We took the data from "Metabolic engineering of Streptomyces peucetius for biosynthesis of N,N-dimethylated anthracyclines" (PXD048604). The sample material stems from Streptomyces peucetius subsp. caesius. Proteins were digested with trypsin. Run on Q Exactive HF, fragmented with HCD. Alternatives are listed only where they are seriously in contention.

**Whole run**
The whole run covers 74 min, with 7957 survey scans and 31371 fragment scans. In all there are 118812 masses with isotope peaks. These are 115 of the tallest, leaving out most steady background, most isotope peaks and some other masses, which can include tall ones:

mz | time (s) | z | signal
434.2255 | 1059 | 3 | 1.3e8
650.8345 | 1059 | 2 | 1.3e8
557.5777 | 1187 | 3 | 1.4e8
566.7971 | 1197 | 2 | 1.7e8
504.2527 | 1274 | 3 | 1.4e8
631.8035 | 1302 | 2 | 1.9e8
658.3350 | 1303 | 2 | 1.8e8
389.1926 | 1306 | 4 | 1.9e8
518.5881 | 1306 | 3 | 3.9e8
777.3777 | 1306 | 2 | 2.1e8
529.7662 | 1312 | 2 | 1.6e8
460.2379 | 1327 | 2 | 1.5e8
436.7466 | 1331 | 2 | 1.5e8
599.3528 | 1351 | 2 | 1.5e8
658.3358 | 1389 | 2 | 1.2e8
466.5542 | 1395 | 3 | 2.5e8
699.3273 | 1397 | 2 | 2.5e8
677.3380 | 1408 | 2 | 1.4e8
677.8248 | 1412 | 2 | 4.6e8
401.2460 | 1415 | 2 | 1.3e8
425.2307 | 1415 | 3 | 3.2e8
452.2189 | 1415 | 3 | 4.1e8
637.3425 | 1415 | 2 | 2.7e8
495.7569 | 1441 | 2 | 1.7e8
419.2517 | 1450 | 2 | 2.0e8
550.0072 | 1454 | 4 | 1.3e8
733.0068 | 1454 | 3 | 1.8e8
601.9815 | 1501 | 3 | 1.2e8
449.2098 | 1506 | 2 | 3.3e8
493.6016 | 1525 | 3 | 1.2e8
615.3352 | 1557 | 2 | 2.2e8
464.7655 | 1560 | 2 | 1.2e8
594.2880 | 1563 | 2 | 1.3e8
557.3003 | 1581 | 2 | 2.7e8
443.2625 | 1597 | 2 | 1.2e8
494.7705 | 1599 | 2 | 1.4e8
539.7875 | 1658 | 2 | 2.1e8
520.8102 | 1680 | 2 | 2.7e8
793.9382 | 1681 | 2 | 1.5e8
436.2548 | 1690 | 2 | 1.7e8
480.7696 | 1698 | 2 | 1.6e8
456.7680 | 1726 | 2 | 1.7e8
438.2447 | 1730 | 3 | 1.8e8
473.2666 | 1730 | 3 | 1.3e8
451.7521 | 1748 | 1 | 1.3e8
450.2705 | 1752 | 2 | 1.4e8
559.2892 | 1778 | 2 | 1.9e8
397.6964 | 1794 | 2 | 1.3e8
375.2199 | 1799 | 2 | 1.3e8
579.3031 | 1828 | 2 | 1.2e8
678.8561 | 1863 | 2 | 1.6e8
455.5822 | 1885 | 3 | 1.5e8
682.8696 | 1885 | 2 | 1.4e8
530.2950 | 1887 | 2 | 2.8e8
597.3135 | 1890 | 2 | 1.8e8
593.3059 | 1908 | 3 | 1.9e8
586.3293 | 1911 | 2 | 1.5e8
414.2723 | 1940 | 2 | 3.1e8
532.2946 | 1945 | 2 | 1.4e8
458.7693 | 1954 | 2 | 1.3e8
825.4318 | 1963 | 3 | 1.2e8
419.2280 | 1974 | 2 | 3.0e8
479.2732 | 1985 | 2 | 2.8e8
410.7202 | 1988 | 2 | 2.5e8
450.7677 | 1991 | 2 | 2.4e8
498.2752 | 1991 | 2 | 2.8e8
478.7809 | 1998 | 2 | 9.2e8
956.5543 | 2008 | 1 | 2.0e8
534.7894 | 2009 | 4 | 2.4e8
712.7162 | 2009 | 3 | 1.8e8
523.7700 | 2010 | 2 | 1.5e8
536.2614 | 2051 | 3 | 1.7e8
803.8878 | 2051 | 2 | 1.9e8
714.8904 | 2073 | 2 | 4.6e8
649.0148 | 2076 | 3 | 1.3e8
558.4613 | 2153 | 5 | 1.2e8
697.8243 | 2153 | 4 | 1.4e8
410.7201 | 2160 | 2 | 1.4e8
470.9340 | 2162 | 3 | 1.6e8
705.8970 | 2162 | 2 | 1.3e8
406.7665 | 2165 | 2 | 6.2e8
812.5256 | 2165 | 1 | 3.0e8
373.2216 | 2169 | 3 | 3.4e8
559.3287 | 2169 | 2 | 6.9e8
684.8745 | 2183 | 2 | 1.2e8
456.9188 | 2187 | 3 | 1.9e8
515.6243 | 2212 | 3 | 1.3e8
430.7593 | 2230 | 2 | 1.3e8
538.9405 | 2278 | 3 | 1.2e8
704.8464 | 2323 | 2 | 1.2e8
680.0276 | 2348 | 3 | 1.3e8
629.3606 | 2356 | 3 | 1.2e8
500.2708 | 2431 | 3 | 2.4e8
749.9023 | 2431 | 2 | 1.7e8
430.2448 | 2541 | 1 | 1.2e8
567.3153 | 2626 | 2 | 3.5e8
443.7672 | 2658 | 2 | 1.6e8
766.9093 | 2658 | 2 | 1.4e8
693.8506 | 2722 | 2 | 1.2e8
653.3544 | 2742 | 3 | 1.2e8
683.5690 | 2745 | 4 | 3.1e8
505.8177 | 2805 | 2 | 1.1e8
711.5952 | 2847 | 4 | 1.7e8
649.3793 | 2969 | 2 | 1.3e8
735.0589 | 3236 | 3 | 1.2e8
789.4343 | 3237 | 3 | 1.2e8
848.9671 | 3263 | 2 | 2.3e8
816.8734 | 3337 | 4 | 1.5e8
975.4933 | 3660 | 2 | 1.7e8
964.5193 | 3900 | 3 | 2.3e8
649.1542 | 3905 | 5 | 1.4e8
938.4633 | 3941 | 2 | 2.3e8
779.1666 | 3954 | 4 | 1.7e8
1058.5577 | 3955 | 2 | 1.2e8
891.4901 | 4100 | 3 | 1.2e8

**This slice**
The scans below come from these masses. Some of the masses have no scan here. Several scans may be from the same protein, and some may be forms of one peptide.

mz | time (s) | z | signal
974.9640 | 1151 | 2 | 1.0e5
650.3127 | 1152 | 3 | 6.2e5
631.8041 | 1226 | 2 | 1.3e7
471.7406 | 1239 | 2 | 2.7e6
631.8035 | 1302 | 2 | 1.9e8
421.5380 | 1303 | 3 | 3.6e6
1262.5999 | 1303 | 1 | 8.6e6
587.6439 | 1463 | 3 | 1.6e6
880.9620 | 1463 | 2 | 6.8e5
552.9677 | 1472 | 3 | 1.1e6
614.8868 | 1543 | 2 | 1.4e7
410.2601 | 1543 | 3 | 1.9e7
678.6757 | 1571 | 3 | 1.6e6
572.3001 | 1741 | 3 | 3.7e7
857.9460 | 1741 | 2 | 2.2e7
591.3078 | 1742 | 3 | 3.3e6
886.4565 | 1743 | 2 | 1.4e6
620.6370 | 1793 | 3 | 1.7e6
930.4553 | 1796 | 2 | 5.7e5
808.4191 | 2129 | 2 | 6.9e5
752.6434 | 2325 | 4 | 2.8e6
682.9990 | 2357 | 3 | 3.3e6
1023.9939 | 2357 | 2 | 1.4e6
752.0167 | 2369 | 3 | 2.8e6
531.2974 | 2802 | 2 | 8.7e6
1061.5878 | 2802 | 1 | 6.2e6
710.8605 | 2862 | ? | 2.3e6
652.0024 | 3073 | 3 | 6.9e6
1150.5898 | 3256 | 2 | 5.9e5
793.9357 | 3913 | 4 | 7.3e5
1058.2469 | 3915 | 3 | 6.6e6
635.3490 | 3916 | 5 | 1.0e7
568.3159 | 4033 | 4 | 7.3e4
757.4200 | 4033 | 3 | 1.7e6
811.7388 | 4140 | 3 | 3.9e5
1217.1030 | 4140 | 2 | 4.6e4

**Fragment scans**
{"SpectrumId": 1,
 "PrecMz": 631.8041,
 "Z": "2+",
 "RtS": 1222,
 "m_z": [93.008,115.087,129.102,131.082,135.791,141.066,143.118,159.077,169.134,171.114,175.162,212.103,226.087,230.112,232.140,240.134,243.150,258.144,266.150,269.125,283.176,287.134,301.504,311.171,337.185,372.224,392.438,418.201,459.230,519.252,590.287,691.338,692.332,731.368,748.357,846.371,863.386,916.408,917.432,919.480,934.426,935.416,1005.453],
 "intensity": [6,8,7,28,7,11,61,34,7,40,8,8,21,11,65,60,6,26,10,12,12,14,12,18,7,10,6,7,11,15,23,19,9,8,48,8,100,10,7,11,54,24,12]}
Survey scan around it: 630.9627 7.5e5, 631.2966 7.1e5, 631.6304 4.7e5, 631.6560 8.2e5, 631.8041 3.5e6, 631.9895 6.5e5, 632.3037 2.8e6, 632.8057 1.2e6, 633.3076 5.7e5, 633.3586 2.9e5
Labelled peaks: 232.140 -> y2 +GR, 418.201 -> y4 +AD, 519.252 -> y5 +T, 590.287 -> y6 +A, 691.338 -> y7 +T, 748.357 -> y8 +G, 863.386 -> y9 +D, 934.426 -> y10 +A, 1005.453 -> y11 +A, 171.114 -> b2 +GL, 258.144 -> b3 +S, 846.371 -> y9-17, 916.408 -> y10-18, 240.134 -> b3-18, 311.171 -> b4-18, 143.118 -> a2, 131.082 -> internal SA-28, 141.066 -> internal SA-18, 159.077 -> internal SA, 212.103 -> internal SAA-18, 230.112 -> internal SAA
Peptide: GLSAADGTATADGR
Confidence: 0.99

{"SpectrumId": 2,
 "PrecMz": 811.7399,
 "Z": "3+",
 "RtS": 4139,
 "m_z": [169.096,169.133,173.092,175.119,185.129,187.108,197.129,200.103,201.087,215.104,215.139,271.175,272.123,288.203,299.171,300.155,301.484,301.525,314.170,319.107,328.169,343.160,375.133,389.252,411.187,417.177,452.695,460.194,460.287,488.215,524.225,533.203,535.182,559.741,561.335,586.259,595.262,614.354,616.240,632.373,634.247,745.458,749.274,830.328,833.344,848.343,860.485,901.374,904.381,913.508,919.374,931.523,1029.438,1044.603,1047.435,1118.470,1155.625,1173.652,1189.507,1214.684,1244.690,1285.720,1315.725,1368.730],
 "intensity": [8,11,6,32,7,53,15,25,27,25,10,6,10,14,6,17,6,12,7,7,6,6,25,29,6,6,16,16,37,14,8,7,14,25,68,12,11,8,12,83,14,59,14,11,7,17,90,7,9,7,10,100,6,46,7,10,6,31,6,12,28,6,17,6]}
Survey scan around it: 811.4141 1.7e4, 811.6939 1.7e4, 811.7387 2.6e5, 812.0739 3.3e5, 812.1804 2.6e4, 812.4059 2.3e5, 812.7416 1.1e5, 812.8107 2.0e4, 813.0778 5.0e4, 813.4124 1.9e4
Labelled peaks: 175.119 -> y1 +R, 288.203 -> y2 +L, 389.252 -> y3 +T, 460.287 -> y4 +A, 561.335 -> y5 +T, 632.373 -> y6 +A, 745.458 -> y7 +L, 860.485 -> y8 +D, 931.523 -> y9 +A, 1044.603 -> y10 +L, 1173.652 -> y11 +E, 1244.690 -> y12 +A, 1315.725 -> y13 +A, 215.104 -> b2 +DV, 375.133 -> b3 +C[Carbamidomethyl], 533.203 -> b5 +GT, 634.247 -> b6 +T, 749.274 -> b7 +D, 848.343 -> b8 +V, 919.374 -> b9 +A, 1047.435 -> b10 +Q, 1118.470 -> b11 +A, 1189.507 -> b12 +A, 271.175 -> y2-17, 614.354 -> y6-18, 913.508 -> y9-18, 1155.625 -> y11-18, 1368.730 -> y14-18, 616.240 -> b6-18, 830.328 -> b8-18, 901.374 -> b9-18, 1029.438 -> b10-18, 187.108 -> a2, 173.092 -> internal AT, 185.129 -> internal LA, 197.129 -> internal TL-18, 200.103 -> internal AQ, 201.087 -> internal AE, 215.139 -> internal TL, 272.123 -> internal AAE, 299.171 -> internal VAQ, 300.155 -> internal LAD, 314.170 -> internal AEL, 319.107 -> internal C[Carbamidomethyl]GT, 343.160 -> internal AAAE
Peptide: DVC[Carbamidomethyl]GTTDVAQAAAELADLATATLR
Confidence: 0.99

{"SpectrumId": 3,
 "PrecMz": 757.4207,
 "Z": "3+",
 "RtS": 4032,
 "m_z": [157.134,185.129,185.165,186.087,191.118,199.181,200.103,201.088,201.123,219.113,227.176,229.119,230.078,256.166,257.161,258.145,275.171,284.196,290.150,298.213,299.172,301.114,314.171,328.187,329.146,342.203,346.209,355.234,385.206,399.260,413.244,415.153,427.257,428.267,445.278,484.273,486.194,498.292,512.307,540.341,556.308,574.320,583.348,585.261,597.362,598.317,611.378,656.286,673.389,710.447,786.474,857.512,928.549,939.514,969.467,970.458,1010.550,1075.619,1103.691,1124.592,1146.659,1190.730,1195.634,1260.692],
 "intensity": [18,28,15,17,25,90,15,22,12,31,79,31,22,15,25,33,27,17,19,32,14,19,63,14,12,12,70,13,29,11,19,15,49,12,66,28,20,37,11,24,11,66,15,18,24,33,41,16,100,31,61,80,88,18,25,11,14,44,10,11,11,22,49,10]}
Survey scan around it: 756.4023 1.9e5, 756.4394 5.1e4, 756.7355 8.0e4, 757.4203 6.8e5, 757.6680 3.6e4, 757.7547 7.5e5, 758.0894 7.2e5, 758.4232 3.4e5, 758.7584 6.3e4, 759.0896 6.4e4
Labelled peaks: 275.171 -> y2 +QK, 346.209 -> y3 +A, 445.278 -> y4 +V, 574.320 -> y5 +E, 673.389 -> y6 +V, 786.474 -> y7 +L, 857.512 -> y8 +A, 928.549 -> y9 +A, 1075.619 -> y10 +F, 1146.659 -> y11 +A, 1260.692 -> y12 +N, 227.176 -> b2 +IL, 298.213 -> b3 +A, 427.257 -> b4 +E, 540.341 -> b5 +L, 611.378 -> b6 +A, 710.447 -> b7 +V, 939.514 -> b9 +ND, 1010.550 -> b10 +A, 1124.592 -> b11 +N, 1195.634 -> b12 +A, 257.161 -> y2-18, 258.145 -> y2-17, 556.308 -> y5-18, 199.181 -> a2, 399.260 -> a4, 157.134 -> internal LA-28, 185.129 -> internal LA, 186.087 -> internal AN, 191.118 -> internal AF-28, 200.103 -> internal AQ, 201.088 -> internal AE, 201.123 -> internal VE-28, 219.113 -> internal AF, 229.119 -> internal VE, 230.078 -> internal ND, 256.166 -> internal AAL, 284.196 -> internal LAV, 290.150 -> internal AFA, 299.172 -> internal VAQ, 301.114 -> internal NDA, 314.171 -> internal LAE, 328.187 -> internal VEV, 329.146 -> internal VND, 342.203 -> internal LVE, 355.234 -> internal AALV, 385.206 -> internal AELA
Peptide: ILAELAVNDANAFAALVEVAQK
Confidence: 0.99

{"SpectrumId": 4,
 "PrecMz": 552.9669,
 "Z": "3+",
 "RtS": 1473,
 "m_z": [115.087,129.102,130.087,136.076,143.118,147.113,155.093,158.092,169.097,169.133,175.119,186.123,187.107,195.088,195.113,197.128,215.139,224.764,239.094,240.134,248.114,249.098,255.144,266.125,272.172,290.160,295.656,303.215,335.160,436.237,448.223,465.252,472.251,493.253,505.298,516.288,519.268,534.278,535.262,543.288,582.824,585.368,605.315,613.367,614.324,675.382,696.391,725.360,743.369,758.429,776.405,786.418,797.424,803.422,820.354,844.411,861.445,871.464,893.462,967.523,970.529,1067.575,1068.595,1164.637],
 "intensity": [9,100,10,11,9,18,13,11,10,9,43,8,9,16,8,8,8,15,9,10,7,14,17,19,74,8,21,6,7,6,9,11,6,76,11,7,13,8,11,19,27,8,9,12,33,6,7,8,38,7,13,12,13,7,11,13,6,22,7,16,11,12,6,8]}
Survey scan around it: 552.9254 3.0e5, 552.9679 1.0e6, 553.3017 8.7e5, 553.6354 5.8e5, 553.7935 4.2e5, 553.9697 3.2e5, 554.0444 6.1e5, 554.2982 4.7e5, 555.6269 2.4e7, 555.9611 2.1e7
Labelled peaks: 175.119 -> y1 +R, 272.172 -> y2 +P, 472.251 -> y4 +AE, 543.288 -> y5 +A, 614.324 -> y6 +A, 743.369 -> y7 +E, 871.464 -> y8 +K, 436.237 -> y8^2+, 970.529 -> y9 +V, 1067.575 -> y10 +P, 1164.637 -> y11 +P, 582.824 -> y11^2+, 696.391 -> y14^2+ +GGL, 266.125 -> b2 +HQ, 493.253 -> b5 +GGL, 295.656 -> b6^2+ +P, 158.092 -> y1-17, 255.144 -> y2-17, 725.360 -> y7-18, 248.114 -> b2-18, 249.098 -> b2-17, 169.133 -> internal PV-28, 195.113 -> internal PP, 197.128 -> internal PV
Peptide: HQGGLPPVKEAAAEPR
Confidence: 0.99
Protein: CDP-alcohol phosphatidyltransferase family protein (OGH68_32815, A0ABY6IIP2)

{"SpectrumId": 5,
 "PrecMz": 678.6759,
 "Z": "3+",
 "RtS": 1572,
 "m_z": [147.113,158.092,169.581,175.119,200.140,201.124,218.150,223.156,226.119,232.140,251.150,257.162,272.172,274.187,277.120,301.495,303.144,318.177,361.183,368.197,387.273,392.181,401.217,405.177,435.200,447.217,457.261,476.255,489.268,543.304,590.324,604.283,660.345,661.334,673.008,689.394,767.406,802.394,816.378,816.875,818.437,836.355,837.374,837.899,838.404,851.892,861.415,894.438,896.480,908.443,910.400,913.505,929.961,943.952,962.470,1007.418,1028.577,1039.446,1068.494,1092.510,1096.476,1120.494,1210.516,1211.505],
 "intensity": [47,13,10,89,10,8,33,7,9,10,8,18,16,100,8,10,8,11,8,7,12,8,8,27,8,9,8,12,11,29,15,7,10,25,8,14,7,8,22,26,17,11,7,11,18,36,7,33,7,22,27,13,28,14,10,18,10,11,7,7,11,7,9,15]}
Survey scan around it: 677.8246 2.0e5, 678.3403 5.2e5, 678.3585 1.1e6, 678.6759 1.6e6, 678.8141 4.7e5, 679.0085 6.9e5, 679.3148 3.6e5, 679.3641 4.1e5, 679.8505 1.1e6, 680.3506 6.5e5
Labelled peaks: 147.113 -> y1 +K, 218.150 -> y2 +A, 660.345 -> y6, 913.505 -> y8 +PR, 457.261 -> y8^2+, 435.200 -> b3 +YRD, 836.355 -> b7, 1007.418 -> b9 +NG, 1120.494 -> b10 +I, 816.378 -> b14^2+, 851.892 -> b15^2+ +A, 908.443 -> b16^2+ +L, 943.952 -> b17^2+ +A, 200.140 -> y2-18, 201.124 -> y2-17, 896.480 -> y8-17, 590.324 -> y11-18^2+, 303.144 -> b2-17, 1092.510 -> a10, 816.875 -> b14^2+ M+1
Peptide: YRDGSQENGIPREEALAK at M+1
Confidence: 0.99

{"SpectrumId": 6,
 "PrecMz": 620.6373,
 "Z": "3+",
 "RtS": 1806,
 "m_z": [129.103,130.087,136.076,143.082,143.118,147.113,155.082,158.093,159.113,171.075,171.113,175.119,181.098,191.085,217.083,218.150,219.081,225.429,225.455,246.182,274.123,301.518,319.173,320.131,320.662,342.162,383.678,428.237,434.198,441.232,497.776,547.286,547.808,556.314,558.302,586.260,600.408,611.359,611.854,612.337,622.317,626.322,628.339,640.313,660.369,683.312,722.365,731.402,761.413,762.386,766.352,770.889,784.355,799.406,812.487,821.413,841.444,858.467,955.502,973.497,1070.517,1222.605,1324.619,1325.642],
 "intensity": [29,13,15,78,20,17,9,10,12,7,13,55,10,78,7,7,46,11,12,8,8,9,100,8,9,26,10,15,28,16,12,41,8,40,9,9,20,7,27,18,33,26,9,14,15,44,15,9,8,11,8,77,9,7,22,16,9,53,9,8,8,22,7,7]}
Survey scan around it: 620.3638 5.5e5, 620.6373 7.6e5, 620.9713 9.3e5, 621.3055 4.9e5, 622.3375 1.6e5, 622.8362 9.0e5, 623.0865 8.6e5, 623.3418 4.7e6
Labelled peaks: 175.119 -> y1 +R, 319.173 -> y3 +GS, 434.198 -> y4 +N[Deamidated], 547.286 -> y5 +I, 660.369 -> y6 +I, 761.413 -> y7 +T, 858.467 -> y8 +P, 973.497 -> y9 +D, 722.365 -> y13^2+, 770.889 -> y14^2+ +P, 821.413 -> y15^2+ +T, 219.081 -> b2 +SM, 320.131 -> b3 +T, 158.093 -> y1-17, 841.444 -> y8-17, 762.386 -> y14-17^2+, 191.085 -> a2, 155.082 -> internal PG, 683.312 -> internal PGERQD
Peptide: SMTPGERQDPTIIN[Deamidated]GSR
Confidence: 0.99

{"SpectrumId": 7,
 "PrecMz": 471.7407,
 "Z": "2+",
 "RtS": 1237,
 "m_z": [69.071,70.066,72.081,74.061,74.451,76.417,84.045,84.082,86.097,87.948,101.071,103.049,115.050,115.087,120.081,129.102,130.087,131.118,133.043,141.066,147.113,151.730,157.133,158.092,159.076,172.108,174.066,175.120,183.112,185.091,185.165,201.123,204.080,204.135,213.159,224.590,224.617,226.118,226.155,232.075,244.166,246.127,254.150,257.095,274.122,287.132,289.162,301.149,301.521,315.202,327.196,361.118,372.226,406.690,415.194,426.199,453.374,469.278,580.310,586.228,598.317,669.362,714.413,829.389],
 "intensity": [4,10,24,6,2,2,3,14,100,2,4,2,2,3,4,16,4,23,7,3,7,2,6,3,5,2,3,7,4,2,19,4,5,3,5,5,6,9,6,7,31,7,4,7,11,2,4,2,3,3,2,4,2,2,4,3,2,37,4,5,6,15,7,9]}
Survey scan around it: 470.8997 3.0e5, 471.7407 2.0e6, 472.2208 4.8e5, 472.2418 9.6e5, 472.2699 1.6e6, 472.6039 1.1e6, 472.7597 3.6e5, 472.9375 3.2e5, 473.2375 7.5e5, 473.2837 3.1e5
Labelled peaks: 147.113 -> y1 +K, 244.166 -> y2 +P, 315.202 -> y3 +A, 372.226 -> y4 +G, 469.278 -> y5 +P, 598.317 -> y6 +E, 669.362 -> y7 +A, 829.389 -> y8 +C[Carbamidomethyl], 415.194 -> y8^2+, 274.122 -> b2 +IC[Carbamidomethyl], 129.102 -> y1-18, 130.087 -> y1-17, 226.155 -> y2-18, 580.310 -> y6-18, 406.690 -> y8-17^2+, 246.127 -> a2, 204.080 -> internal C[Carbamidomethyl]A-28, 226.118 -> internal PGA, 232.075 -> internal C[Carbamidomethyl]A, 361.118 -> internal C[Carbamidomethyl]AE, 70.066 -> immonium P, 84.045 -> immonium E-18, 84.082 -> immonium K-17, 86.097 -> immonium L/I, 133.043 -> immonium C(cam)
Peptide: IC[Carbamidomethyl]AEPGAPK
Confidence: 0.99

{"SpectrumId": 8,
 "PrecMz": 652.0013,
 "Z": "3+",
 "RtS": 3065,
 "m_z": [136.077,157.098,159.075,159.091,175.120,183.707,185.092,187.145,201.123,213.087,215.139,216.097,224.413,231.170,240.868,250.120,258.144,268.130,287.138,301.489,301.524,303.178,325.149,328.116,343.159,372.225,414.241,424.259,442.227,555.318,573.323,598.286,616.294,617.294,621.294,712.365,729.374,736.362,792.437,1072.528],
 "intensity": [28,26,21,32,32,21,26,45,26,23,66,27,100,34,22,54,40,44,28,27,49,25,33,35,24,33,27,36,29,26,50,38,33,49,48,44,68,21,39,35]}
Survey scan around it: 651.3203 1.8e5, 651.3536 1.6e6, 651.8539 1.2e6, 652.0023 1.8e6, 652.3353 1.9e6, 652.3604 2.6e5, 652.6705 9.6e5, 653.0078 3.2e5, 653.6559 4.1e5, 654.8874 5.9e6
Labelled peaks: -
Peptide: unassigned

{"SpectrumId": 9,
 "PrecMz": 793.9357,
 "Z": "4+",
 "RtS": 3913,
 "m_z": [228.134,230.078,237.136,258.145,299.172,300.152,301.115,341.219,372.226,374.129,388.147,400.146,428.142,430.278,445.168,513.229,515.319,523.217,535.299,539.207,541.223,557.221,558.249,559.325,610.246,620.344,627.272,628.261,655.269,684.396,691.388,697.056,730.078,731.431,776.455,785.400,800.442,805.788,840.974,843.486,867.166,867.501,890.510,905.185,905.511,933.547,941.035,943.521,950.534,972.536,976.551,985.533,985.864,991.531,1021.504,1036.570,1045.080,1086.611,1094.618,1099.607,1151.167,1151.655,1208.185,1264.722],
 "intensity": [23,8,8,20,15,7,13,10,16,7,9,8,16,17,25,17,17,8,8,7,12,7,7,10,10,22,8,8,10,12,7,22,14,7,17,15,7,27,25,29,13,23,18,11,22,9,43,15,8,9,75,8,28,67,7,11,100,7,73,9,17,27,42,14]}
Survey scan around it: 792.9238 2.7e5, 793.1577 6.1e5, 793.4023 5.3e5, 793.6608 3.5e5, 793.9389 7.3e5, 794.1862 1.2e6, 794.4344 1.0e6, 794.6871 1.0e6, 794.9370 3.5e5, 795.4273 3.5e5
Labelled peaks: 430.278 -> y4, 559.325 -> y5 +E, 535.299 -> y9^2+, 620.344 -> y11^2+ +GL, 684.396 -> y12^2+ +K, 776.455 -> y14^2+ +AL, 840.974 -> y15^2+ +E, 890.510 -> y16^2+ +V, 941.035 -> y17^2+ +T, 976.551 -> y18^2+ +A, 1045.080 -> y19^2+ +H, 697.056 -> y19^3+, 1094.618 -> y20^2+ +V, 730.078 -> y20^3+, 1151.167 -> y21^2+ +I, 1208.185 -> y22^2+ +N, 805.788 -> y22^3+, 1264.722 -> y23^2+ +I, 843.486 -> y23^3+, 867.166 -> y24^3+ +A, 905.185 -> y25^3+ +N, 943.521 -> y26^3+ +D, 972.536 -> y27^3+ +S, 991.531 -> y28^3+ +G, 258.145 -> b3 +SLG, 1036.570 -> y19-17^2+, 557.221 -> b6-17, 627.272 -> b7-18, 628.261 -> b7-17, 228.134 -> internal IN, 230.078 -> internal DN, 237.136 -> internal VH, 299.172 -> internal NAI, 301.115 -> internal DNA, 341.219 -> internal INI, 374.129 -> internal GSDN, 388.147 -> internal SDNA, 867.501 -> y24^3+ M+1, 905.511 -> y25^3+ M+1
Peptide: SLGSDNAINIVHATVEALKGLQRPEEIAAR
Confidence: 0.99

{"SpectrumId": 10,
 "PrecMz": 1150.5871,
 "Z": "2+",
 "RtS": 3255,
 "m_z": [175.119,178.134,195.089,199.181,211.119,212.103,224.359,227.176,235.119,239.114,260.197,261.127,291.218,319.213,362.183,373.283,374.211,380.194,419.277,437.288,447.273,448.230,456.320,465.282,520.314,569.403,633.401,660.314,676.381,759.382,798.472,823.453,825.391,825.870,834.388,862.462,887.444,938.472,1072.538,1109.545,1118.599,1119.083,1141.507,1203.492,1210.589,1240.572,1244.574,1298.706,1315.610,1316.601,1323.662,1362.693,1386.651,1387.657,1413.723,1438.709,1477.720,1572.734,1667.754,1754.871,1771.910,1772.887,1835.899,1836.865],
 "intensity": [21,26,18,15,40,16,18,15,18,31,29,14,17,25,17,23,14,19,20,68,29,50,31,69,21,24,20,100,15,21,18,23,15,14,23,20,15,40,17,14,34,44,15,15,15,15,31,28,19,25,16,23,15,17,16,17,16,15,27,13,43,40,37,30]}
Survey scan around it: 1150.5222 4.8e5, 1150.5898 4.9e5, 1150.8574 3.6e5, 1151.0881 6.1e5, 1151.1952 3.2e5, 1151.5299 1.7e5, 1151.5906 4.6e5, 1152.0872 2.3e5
Labelled peaks: -
Peptide: unknown

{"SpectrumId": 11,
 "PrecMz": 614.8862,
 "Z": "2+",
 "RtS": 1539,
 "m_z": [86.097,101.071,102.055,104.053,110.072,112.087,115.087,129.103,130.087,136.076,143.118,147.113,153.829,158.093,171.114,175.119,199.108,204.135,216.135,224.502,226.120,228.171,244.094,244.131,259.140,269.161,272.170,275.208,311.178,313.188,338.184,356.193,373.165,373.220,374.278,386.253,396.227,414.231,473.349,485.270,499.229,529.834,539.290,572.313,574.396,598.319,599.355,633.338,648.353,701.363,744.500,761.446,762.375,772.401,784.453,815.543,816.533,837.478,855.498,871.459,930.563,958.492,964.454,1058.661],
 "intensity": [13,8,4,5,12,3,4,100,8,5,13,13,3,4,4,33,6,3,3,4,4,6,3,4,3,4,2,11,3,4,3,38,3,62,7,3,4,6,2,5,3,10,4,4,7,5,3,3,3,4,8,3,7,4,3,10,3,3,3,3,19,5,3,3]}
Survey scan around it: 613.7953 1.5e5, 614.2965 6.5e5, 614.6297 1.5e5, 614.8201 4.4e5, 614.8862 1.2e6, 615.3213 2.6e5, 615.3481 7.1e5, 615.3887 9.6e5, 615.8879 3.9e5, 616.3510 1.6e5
Labelled peaks: 147.113 -> y1 +K, 275.208 -> y2 +K, 374.278 -> y3 +V, 473.349 -> y4 +V, 574.396 -> y5 +T, 744.500 -> y7 +GI, 815.543 -> y8 +A, 930.563 -> y9 +D, 1058.661 -> y10 +K, 529.834 -> y10^2+, 171.114 -> b2 +GL, 414.231 -> b4 +KD, 485.270 -> b5 +A, 855.498 -> b9, 129.103 -> y1-18, 130.087 -> y1-17, 396.227 -> b4-18, 837.478 -> b9-18, 143.118 -> a2, 244.094 -> internal DAG, 86.097 -> immonium L/I
Peptide: GLKDAGITVVKK
Confidence: 0.99

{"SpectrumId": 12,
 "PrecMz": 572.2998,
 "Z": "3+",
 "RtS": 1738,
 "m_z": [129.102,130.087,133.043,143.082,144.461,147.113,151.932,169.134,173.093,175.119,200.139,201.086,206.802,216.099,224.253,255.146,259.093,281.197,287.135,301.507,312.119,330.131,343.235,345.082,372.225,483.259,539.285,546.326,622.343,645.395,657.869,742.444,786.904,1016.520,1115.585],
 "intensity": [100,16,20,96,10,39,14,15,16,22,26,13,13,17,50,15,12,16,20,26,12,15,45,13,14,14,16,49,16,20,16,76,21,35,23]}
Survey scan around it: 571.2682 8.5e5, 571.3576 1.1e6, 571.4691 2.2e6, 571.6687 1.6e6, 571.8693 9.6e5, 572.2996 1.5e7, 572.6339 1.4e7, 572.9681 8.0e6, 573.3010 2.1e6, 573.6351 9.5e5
Labelled peaks: 147.113 -> y1 +K, 546.326 -> y5, 645.395 -> y6 +V, 742.444 -> y7 +P, 1016.520 -> y9 +NC[Carbamidomethyl], 1115.585 -> y10 +V, 622.343 -> y11^2+ +K, 657.869 -> y12^2+ +A, 786.904 -> y14^2+ +EE, 143.082 -> b2 +AA, 129.102 -> y1-18, 130.087 -> y1-17, 173.093 -> internal AE-28, 200.139 -> internal AK, 201.086 -> internal AE, 216.099 -> internal SQ, 259.093 -> internal EE, 287.135 -> internal SQA, 312.119 -> internal AEE-18, 330.131 -> internal AEE, 483.259 -> internal PVSQA, 133.043 -> immonium C(cam)
Peptide: AAEEAKVNC[Carbamidomethyl]PVSQALK
Confidence: 0.99
Protein: OsmC family protein (OGH68_29345, A0ABY6IDU7)

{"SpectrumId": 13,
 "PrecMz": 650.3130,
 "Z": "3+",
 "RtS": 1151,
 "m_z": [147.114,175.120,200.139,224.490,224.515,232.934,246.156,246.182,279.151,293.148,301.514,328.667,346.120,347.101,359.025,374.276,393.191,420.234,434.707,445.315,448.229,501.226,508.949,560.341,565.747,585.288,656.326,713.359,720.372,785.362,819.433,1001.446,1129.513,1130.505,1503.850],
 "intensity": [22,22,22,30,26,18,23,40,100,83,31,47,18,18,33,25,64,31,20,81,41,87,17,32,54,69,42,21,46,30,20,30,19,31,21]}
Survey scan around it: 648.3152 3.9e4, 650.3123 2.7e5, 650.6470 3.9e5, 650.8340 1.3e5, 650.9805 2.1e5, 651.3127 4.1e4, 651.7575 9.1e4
Labelled peaks: 147.114 -> y1 +K, 246.182 -> y2 +V, 374.276 -> y3 +K, 445.315 -> y4 +A, 560.341 -> y5 +N[Deamidated], 720.372 -> y6 +C[Carbamidomethyl], 819.433 -> y7 +V, 448.229 -> b3 +RQY, 585.288 -> b4 +H, 293.148 -> b4^2+, 656.326 -> b5 +A, 328.667 -> b5^2+, 785.362 -> b6 +E, 393.191 -> b6^2+, 1001.446 -> b8 +TD, 501.226 -> b8^2+, 565.747 -> b9^2+ +E, 434.707 -> b7-18^2+, 420.234 -> a3, 200.139 -> internal AK, 347.101 -> internal C[Carbamidomethyl]N[Deamidated]A
Peptide: RQYHAETDEVC[Carbamidomethyl]N[Deamidated]AKVK
Confidence: 0.99

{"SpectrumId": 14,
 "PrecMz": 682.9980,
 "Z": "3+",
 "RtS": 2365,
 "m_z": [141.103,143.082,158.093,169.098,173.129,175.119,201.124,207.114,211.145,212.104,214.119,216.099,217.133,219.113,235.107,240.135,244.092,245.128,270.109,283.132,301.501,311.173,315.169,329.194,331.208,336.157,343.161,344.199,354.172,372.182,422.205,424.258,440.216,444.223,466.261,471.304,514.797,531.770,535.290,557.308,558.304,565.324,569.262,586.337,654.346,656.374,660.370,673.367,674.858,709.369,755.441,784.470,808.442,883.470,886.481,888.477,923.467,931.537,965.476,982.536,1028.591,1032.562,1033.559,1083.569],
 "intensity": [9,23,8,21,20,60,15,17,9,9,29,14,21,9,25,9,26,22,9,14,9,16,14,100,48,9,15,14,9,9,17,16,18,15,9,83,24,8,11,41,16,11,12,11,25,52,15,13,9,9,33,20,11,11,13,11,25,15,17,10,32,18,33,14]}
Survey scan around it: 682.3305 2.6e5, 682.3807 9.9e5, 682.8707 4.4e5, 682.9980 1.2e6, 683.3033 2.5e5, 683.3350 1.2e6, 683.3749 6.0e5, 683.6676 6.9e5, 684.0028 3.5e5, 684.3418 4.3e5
Labelled peaks: 175.119 -> y1 +R, 329.194 -> y3 +GP, 444.223 -> y4 +D, 557.308 -> y5 +I, 656.374 -> y6 +V, 755.441 -> y7 +V, 886.481 -> y8 +M, 143.082 -> b2 +AA, 214.119 -> b3 +A, 158.093 -> y1-17, 1083.569 -> y11-18, 216.099 -> internal ASG, 270.109 -> internal DGP
Peptide: AAAASGTEATDGGTMVVIDGPR
Confidence: 0.90

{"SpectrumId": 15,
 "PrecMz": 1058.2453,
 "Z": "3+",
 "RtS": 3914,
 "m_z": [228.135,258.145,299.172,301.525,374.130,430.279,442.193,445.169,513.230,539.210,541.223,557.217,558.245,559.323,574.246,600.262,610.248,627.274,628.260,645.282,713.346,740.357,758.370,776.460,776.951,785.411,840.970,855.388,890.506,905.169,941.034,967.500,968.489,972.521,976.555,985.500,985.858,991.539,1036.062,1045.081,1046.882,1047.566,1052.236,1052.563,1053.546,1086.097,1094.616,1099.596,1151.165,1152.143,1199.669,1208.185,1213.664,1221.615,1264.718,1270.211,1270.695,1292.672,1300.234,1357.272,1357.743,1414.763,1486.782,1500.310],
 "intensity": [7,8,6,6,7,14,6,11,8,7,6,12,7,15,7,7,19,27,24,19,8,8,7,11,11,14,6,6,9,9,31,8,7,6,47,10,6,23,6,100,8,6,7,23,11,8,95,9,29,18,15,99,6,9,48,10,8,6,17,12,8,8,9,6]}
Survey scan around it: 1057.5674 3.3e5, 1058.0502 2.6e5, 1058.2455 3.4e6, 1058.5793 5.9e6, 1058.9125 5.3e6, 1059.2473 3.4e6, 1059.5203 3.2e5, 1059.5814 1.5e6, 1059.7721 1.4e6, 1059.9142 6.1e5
Same neutral mass as scan 9, in a different charge state and at about the same time. The peaks in common include that scan's y17^2+, y18^2+, y19^2+, y20^2+, y21^2+, y22^2+, y23^2+ and y28^3+.
Labelled peaks: 430.279 -> y4, 559.323 -> y5 +E, 785.411 -> y7 +PE, 776.460 -> y14^2+, 840.970 -> y15^2+ +E, 890.506 -> y16^2+ +V, 941.034 -> y17^2+ +T, 976.555 -> y18^2+ +A, 1045.081 -> y19^2+ +H, 1094.616 -> y20^2+ +V, 1151.165 -> y21^2+ +I, 1208.185 -> y22^2+ +N, 1264.718 -> y23^2+ +I, 1300.234 -> y24^2+ +A, 1357.272 -> y25^2+ +N, 1414.763 -> y26^2+ +D, 1486.782 -> y28^2+ +GS, 991.539 -> y28^3+, 258.145 -> b3 +SLG, 574.246 -> b6 +SDN, 645.282 -> b7 +A, 758.370 -> b8 +I, 985.500 -> b10 +NI, 1221.615 -> b12 +VH, 1292.672 -> b13 +A, 1052.563 -> b21^2+, 1036.062 -> y19-18^2+, 1086.097 -> y20-17^2+, 1199.669 -> y22-17^2+, 442.193 -> b5-18, 557.217 -> b6-17, 627.274 -> b7-18, 628.260 -> b7-17, 740.357 -> b8-18, 855.388 -> b9-17, 967.500 -> b10-18, 1052.236 -> precursor-18^3+, 228.135 -> internal IN, 299.172 -> internal NAI, 374.130 -> internal GSDN
Peptide: SLGSDNAINIVHATVEALKGLQRPEEIAAR
Confidence: 0.99

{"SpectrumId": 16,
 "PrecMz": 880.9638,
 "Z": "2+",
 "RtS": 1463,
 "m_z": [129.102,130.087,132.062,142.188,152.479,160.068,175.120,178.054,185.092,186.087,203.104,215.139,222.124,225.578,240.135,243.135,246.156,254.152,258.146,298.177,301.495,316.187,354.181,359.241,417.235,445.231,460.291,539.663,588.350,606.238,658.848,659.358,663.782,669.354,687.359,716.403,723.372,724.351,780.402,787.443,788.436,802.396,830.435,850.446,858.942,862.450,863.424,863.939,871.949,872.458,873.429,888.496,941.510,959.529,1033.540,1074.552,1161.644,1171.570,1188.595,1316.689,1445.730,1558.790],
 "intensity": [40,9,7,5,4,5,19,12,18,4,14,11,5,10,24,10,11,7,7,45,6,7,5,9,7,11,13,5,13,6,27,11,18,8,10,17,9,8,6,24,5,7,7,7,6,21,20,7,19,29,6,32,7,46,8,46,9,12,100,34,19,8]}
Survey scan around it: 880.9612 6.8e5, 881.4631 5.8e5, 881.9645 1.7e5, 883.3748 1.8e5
Labelled peaks: 175.120 -> y1 +R, 246.156 -> y2 +A, 359.241 -> y3 +L, 460.291 -> y4 +T, 588.350 -> y5 +Q, 716.403 -> y6 +Q, 787.443 -> y7 +A, 888.496 -> y8 +T, 959.529 -> y9 +A, 1074.552 -> y10 +D, 1188.595 -> y11 +N, 1316.689 -> y12 +K, 658.848 -> y12^2+, 1445.730 -> y13 +E, 723.372 -> y13^2+, 830.435 -> y15^2+ +TL, 203.104 -> b2 +TT, 316.187 -> b3 +L, 445.231 -> b4 +E, 687.359 -> b6 +KN, 802.396 -> b7 +D, 873.429 -> b8 +A, 941.510 -> y9-18, 1171.570 -> y11-17, 185.092 -> b2-18, 298.177 -> b3-18, 669.354 -> b6-18, 417.235 -> a4, 871.949 -> precursor-18^2+, 872.458 -> precursor-17^2+, 215.139 -> internal TL, 240.135 -> internal EK-18, 243.135 -> internal LE, 258.146 -> internal EK
Peptide: TTLEKNDATAQQTLAR
Confidence: 0.99

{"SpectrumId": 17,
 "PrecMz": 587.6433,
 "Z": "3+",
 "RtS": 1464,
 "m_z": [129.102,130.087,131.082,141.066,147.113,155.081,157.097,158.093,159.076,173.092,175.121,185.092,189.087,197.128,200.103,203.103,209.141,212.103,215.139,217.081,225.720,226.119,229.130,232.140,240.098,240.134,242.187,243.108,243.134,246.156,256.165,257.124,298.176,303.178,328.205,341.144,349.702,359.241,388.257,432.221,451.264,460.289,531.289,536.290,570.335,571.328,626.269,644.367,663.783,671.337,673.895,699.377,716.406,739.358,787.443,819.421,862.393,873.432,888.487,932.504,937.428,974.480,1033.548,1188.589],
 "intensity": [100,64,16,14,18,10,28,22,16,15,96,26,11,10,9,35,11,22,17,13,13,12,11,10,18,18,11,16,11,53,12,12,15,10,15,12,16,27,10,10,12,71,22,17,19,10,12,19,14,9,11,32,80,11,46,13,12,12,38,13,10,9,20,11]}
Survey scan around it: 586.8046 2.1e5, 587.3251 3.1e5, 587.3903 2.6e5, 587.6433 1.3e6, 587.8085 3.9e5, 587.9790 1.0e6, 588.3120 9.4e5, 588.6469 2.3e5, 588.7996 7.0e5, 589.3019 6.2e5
Same neutral mass as scan 16, in a different charge state and at about the same time. The peaks in common include that scan's y1, y2, y3, y4, y6, y7, y8 and y11.
Labelled peaks: 175.121 -> y1 +R, 246.156 -> y2 +A, 359.241 -> y3 +L, 460.289 -> y4 +T, 716.406 -> y6 +QQ, 787.443 -> y7 +A, 888.487 -> y8 +T, 1188.589 -> y11 +NDA, 203.103 -> b2 +TT, 873.432 -> b8, 974.480 -> b9 +T, 158.093 -> y1-17, 229.130 -> y2-17, 570.335 -> y5-18, 699.377 -> y6-17, 349.702 -> y6-18^2+, 185.092 -> b2-18, 298.176 -> b3-18, 155.081 -> internal AT-18, 173.092 -> internal AT, 197.128 -> internal TL-18, 200.103 -> internal AQ, 215.139 -> internal TL, 243.134 -> internal LE, 257.124 -> internal QQ
Peptide: TTLEKNDATAQQTLAR
Confidence: 0.99

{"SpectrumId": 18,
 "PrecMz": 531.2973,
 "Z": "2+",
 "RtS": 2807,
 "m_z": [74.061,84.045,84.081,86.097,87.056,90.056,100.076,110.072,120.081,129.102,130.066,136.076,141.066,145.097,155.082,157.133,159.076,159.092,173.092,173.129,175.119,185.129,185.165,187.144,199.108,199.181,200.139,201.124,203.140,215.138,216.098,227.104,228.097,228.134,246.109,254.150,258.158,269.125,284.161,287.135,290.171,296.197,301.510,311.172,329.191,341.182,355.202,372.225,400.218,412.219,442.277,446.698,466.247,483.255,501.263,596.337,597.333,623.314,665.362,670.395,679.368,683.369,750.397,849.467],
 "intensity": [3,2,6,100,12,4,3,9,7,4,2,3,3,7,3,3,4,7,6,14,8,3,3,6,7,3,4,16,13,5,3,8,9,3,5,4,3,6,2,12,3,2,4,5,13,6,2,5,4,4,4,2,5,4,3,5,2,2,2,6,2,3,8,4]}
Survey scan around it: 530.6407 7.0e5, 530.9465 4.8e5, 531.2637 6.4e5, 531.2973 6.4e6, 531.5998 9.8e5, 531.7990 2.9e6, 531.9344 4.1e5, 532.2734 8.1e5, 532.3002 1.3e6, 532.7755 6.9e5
Labelled peaks: 90.056 -> y1 +A, 203.140 -> y2 +L, 290.171 -> y3 +S, 173.092 -> b2 +AT, 287.135 -> b3 +N, 400.218 -> b4 +I, 501.263 -> b5 +T, 185.129 -> y2-18, 155.082 -> b2-18, 269.125 -> b3-18, 483.255 -> b5-18, 596.337 -> b6-18, 597.333 -> b6-17, 683.369 -> b7-18, 145.097 -> a2, 372.225 -> a4, 141.066 -> internal SA-18, 159.076 -> internal SA, 173.129 -> internal LS-28, 187.144 -> internal IT-28, 200.139 -> internal NI-28, 201.124 -> internal LS, 215.138 -> internal IT, 216.098 -> internal TN, 228.097 -> internal SAS-18, 228.134 -> internal NI, 246.109 -> internal SAS, 74.061 -> immonium T, 86.097 -> immonium L/I, 87.056 -> immonium N
Peptide: ATNITLSASLA
Confidence: 0.99
Protein: OsmC family protein (OGH68_29345, A0ABY6IDU7)
Another precursor seems to contribute: GSPEWWVANVHPGR (3+), giving 175.119 -> y1, 329.191 -> y3, 679.368 -> y6, 750.397 -> y7, 849.467 -> y8

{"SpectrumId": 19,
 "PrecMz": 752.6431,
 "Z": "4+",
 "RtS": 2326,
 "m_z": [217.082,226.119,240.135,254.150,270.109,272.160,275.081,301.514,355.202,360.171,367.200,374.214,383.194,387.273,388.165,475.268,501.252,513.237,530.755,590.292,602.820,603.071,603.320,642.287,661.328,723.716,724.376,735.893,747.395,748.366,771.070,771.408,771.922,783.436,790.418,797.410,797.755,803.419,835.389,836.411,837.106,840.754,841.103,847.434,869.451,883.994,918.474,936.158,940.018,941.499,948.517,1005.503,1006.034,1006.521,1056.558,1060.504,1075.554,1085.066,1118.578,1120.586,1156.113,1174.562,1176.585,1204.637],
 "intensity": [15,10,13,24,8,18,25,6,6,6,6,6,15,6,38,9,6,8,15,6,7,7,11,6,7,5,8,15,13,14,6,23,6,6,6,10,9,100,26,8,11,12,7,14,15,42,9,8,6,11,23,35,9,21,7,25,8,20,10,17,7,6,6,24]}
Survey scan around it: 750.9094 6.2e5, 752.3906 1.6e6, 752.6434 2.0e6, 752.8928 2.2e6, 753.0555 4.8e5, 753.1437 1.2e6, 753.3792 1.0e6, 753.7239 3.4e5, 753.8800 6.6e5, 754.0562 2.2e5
Labelled peaks: 387.273 -> y3 +VLR, 301.514 -> y7^3+, 735.893 -> y12^2+, 771.408 -> y13^2+ +A, 883.994 -> y15^2+ +PK, 948.517 -> y16^2+ +E, 1006.034 -> y17^2+ +D, 1056.558 -> y18^2+ +T, 1085.066 -> y19^2+ +G, 723.716 -> y19^3+, 1120.586 -> y20^2+ +A, 747.395 -> y20^3+, 1156.113 -> y21^2+ +A, 771.070 -> y21^3+, 1204.637 -> y22^2+ +P, 803.419 -> y22^3+, 837.106 -> y23^3+ +T, 869.451 -> y24^3+ +P, 941.499 -> y26^3+ +SE, 272.160 -> b3 +LAS, 797.410 -> b23^3+, 940.018 -> y16-17^2+, 254.150 -> b3-18, 383.194 -> b4-18, 217.082 -> internal SE, 226.119 -> internal PQ, 240.135 -> internal PAA, 355.202 -> internal EPK, 367.200 -> internal PTPA, 513.237 -> internal PAAGTD
Peptide: LASEPTPAAGTDEPKAPQLTERETEVLR at M+1
Confidence: 0.99

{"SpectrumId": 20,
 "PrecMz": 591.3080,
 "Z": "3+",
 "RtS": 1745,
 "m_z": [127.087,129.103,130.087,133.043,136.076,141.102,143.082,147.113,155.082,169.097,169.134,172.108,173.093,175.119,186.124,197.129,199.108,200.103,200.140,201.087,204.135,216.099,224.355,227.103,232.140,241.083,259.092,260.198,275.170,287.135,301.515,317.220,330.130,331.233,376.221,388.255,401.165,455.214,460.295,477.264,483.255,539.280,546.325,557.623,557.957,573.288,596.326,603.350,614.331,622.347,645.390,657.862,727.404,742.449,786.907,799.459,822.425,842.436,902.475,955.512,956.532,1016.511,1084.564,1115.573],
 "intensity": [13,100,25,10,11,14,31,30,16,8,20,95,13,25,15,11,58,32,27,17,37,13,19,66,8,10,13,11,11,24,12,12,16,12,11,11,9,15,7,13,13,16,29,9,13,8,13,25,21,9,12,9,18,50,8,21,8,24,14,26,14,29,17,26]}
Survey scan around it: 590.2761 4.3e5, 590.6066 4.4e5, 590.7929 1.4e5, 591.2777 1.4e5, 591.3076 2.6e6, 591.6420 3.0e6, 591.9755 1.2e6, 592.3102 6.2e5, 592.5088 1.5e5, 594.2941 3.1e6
Compared with scan 12, this peptide measures about 57.02 Da heavier. Shared peaks include that scan's y5, y6, y7, y9, y10, y11^2+, y12^2+ and y14^2+. Moved by the same mass: that scan's b2 to 200.103.
Labelled peaks: 147.113 -> y1 +K, 260.198 -> y2 +L, 331.233 -> y3 +A, 546.325 -> y5 +SQ, 645.390 -> y6 +V, 742.449 -> y7 +P, 902.475 -> y8 +C[Carbamidomethyl], 1016.511 -> y9 +N, 1115.573 -> y10 +V, 622.347 -> y11^2+ +K, 657.862 -> y12^2+ +A, 786.907 -> y14^2+ +EE, 822.425 -> y15^2+ +A, 200.103 -> b2 +[Carbamidomethyl]-AA, 129.103 -> y1-18, 130.087 -> y1-17, 172.108 -> a2, 287.135 -> internal SQA, 330.130 -> internal AEE, 401.165 -> internal AEEA, 483.255 -> internal PVSQA, 133.043 -> immonium C(cam)
Peptide: [Carbamidomethyl]-AAEEAKVNC[Carbamidomethyl]PVSQALK
Confidence: 0.85
Protein: OsmC family protein (OGH68_29345, A0ABY6IDU7)

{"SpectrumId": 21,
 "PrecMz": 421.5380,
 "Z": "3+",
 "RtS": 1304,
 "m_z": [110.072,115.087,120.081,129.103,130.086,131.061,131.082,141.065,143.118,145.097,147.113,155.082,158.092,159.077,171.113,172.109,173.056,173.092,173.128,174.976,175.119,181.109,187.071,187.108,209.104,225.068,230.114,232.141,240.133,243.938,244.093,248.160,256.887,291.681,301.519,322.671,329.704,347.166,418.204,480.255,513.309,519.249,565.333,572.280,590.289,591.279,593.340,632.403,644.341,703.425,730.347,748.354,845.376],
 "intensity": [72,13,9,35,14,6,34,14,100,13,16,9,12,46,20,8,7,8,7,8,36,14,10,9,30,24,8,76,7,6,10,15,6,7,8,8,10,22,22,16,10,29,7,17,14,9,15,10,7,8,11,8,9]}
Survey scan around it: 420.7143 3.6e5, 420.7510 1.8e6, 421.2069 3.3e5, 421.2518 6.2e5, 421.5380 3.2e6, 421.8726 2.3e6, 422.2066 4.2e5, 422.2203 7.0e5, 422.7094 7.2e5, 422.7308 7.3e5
Same neutral mass as scan 1, at another charge. Recurring here: scan 1's b2, y2, y4, y5, y6 and y8.
Labelled peaks: 175.119 -> y1 +R, 232.141 -> y2 +G, 347.166 -> y3 +D, 418.204 -> y4 +A, 519.249 -> y5 +T, 590.289 -> y6 +A, 748.354 -> y8 +GT, 171.113 -> b2 +GL, 158.092 -> y1-17, 572.280 -> y6-18, 730.347 -> y8-18, 845.376 -> y9-18, 240.133 -> b3-18, 143.118 -> a2, 131.082 -> internal SA-28, 141.065 -> internal SA-18, 145.097 -> internal TA-28, 155.082 -> internal TA-18, 159.077 -> internal SA, 173.056 -> internal DG, 173.092 -> internal TA, 187.071 -> internal AD, 230.114 -> internal SAA, 244.093 -> internal ADG
Peptide: GLSAADGTATADGR
Confidence: 0.99

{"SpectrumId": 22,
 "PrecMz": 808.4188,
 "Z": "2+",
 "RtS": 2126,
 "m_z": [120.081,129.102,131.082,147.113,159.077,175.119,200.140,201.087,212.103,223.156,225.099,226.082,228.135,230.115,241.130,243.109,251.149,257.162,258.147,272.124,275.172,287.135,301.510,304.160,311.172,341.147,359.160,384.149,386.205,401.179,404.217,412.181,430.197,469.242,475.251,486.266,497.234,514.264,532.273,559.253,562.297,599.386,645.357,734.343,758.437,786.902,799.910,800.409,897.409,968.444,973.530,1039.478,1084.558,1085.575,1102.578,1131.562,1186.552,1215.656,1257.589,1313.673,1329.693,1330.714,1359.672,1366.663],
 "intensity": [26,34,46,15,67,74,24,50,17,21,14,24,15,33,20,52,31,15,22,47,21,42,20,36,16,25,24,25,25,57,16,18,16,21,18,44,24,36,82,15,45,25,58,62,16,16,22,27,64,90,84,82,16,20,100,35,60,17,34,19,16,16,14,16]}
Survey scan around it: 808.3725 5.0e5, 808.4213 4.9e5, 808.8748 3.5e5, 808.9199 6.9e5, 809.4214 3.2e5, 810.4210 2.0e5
Labelled peaks: 147.113 -> y1 +K, 275.172 -> y2 +Q, 404.217 -> y3 +E, 475.251 -> y4 +A, 532.273 -> y5 +G, 645.357 -> y6 +L, 758.437 -> y7 +I, 973.530 -> y10 +GGT, 1102.578 -> y11 +E, 1215.656 -> y12 +I, 1329.693 -> y13 +N, 159.077 -> b2 +SA, 287.135 -> b3 +Q, 401.179 -> b4 +N, 514.264 -> b5 +I, 1084.558 -> b11, 129.102 -> y1-18, 257.162 -> y2-18, 258.147 -> y2-17, 386.205 -> y3-18, 384.149 -> b4-17, 497.234 -> b5-17, 131.082 -> a2, 486.266 -> a5, 799.910 -> precursor-17^2+, 800.409 -> precursor-17^2+ M+1
Peptide: SAQNIEGGTILGAEQK
Confidence: 0.99
Protein: Alkaline phosphatase D family protein (OGH68_24635, A0ABY6IBH0)

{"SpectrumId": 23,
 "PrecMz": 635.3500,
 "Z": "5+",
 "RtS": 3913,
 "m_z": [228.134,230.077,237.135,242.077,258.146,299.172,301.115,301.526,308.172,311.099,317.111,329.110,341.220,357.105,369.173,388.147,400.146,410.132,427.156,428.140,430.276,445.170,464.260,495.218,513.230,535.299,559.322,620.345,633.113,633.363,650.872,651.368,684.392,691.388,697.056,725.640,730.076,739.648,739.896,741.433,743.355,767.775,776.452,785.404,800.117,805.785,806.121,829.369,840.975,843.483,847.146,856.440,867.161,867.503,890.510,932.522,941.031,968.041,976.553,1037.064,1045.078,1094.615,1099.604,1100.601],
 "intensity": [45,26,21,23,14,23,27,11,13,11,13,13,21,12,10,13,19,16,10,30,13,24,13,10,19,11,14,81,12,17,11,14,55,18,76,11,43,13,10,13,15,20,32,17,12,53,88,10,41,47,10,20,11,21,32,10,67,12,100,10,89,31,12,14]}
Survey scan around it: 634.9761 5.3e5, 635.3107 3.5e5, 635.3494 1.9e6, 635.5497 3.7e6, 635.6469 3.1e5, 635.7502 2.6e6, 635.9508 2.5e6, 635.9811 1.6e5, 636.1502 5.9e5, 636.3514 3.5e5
The same neutral mass as scan 9, at another charge and at about the same time. Shared peaks include that scan's y18^2+, y19^2+, y19^3+, y20^2+, y20^3+, y22^3+, y23^3+ and y24^3+.
Labelled peaks: 430.276 -> y4, 559.322 -> y5 +E, 535.299 -> y9^2+, 620.345 -> y11^2+ +GL, 684.392 -> y12^2+ +K, 776.452 -> y14^2+ +AL, 840.975 -> y15^2+ +E, 890.510 -> y16^2+ +V, 941.031 -> y17^2+ +T, 976.553 -> y18^2+ +A, 651.368 -> y18^3+, 1045.078 -> y19^2+ +H, 697.056 -> y19^3+, 1094.615 -> y20^2+ +V, 730.076 -> y20^3+, 767.775 -> y21^3+ +I, 805.785 -> y22^3+ +N, 843.483 -> y23^3+ +I, 867.161 -> y24^3+ +A, 258.146 -> b3 +SLG, 932.522 -> y17-17^2+, 968.041 -> y18-17^2+, 228.134 -> internal IN, 230.077 -> internal DN, 237.135 -> internal VH, 299.172 -> internal NAI, 301.115 -> internal DNA, 308.172 -> internal VHA, 317.111 -> internal SDN, 341.220 -> internal INI, 388.147 -> internal SDNA, 464.260 -> internal NIVH, 806.121 -> y22^3+ M+1
Peptide: SLGSDNAINIVHATVEALKGLQRPEEIAAR
Confidence: 0.99

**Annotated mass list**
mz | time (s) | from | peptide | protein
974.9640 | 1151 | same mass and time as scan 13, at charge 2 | RQYHAETDEVC[Carbamidomethyl]N[Deamidated]AKVK | -
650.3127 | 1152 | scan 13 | RQYHAETDEVC[Carbamidomethyl]N[Deamidated]AKVK | -
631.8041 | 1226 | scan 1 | GLSAADGTATADGR | -
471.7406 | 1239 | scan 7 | IC[Carbamidomethyl]AEPGAPK | -
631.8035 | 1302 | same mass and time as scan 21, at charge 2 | GLSAADGTATADGR | -
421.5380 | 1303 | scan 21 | GLSAADGTATADGR | -
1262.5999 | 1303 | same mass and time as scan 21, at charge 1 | GLSAADGTATADGR | -
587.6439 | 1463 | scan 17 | TTLEKNDATAQQTLAR | -
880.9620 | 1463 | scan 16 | TTLEKNDATAQQTLAR | -
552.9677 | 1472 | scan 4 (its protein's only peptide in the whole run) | HQGGLPPVKEAAAEPR | CDP-alcohol phosphatidyltransferase family protein (A0ABY6IIP2) (rests on one peptide)
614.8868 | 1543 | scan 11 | GLKDAGITVVKK | -
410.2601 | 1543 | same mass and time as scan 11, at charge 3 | GLKDAGITVVKK | -
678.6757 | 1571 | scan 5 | YRDGSQENGIPREEALAK at M+1 | -
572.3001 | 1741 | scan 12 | AAEEAKVNC[Carbamidomethyl]PVSQALK | OsmC family protein (A0ABY6IDU7)
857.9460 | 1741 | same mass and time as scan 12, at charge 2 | AAEEAKVNC[Carbamidomethyl]PVSQALK | OsmC family protein (A0ABY6IDU7)
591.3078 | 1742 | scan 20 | [Carbamidomethyl]-AAEEAKVNC[Carbamidomethyl]PVSQALK | OsmC family protein (A0ABY6IDU7)
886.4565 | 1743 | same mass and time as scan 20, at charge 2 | [Carbamidomethyl]-AAEEAKVNC[Carbamidomethyl]PVSQALK | OsmC family protein (A0ABY6IDU7)
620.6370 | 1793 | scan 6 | SMTPGERQDPTIIN[Deamidated]GSR | -
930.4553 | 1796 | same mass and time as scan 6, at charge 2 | SMTPGERQDPTIIN[Deamidated]GSR | -
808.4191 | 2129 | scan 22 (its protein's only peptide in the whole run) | SAQNIEGGTILGAEQK | Alkaline phosphatase D family protein (A0ABY6IBH0) (rests on one peptide)
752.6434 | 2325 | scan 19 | LASEPTPAAGTDEPKAPQLTERETEVLR at M+1 | -
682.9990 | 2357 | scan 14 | AAAASGTEATDGGTMVVIDGPR | -
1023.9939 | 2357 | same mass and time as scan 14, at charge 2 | AAAASGTEATDGGTMVVIDGPR | -
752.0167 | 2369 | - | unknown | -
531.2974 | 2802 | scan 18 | ATNITLSASLA | OsmC family protein (A0ABY6IDU7)
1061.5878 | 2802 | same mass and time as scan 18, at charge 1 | ATNITLSASLA | OsmC family protein (A0ABY6IDU7)
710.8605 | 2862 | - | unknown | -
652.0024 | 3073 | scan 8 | unknown | -
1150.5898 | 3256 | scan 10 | unknown | -
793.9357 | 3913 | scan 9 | SLGSDNAINIVHATVEALKGLQRPEEIAAR | -
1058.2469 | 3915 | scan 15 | SLGSDNAINIVHATVEALKGLQRPEEIAAR | -
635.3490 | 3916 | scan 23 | SLGSDNAINIVHATVEALKGLQRPEEIAAR | -
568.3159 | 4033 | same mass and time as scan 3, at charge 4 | ILAELAVNDANAFAALVEVAQK | -
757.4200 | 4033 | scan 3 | ILAELAVNDANAFAALVEVAQK | -
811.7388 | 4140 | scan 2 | DVC[Carbamidomethyl]GTTDVAQAAAELADLATATLR | -
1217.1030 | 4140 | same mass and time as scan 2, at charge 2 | DVC[Carbamidomethyl]GTTDVAQAAAELADLATATLR | -

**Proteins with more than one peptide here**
- Scans 12, 18 and 20: 2 peptides of OsmC family protein (OGH68_29345, A0ABY6IDU7). These scans cover residues 116-142 of its 142 residues.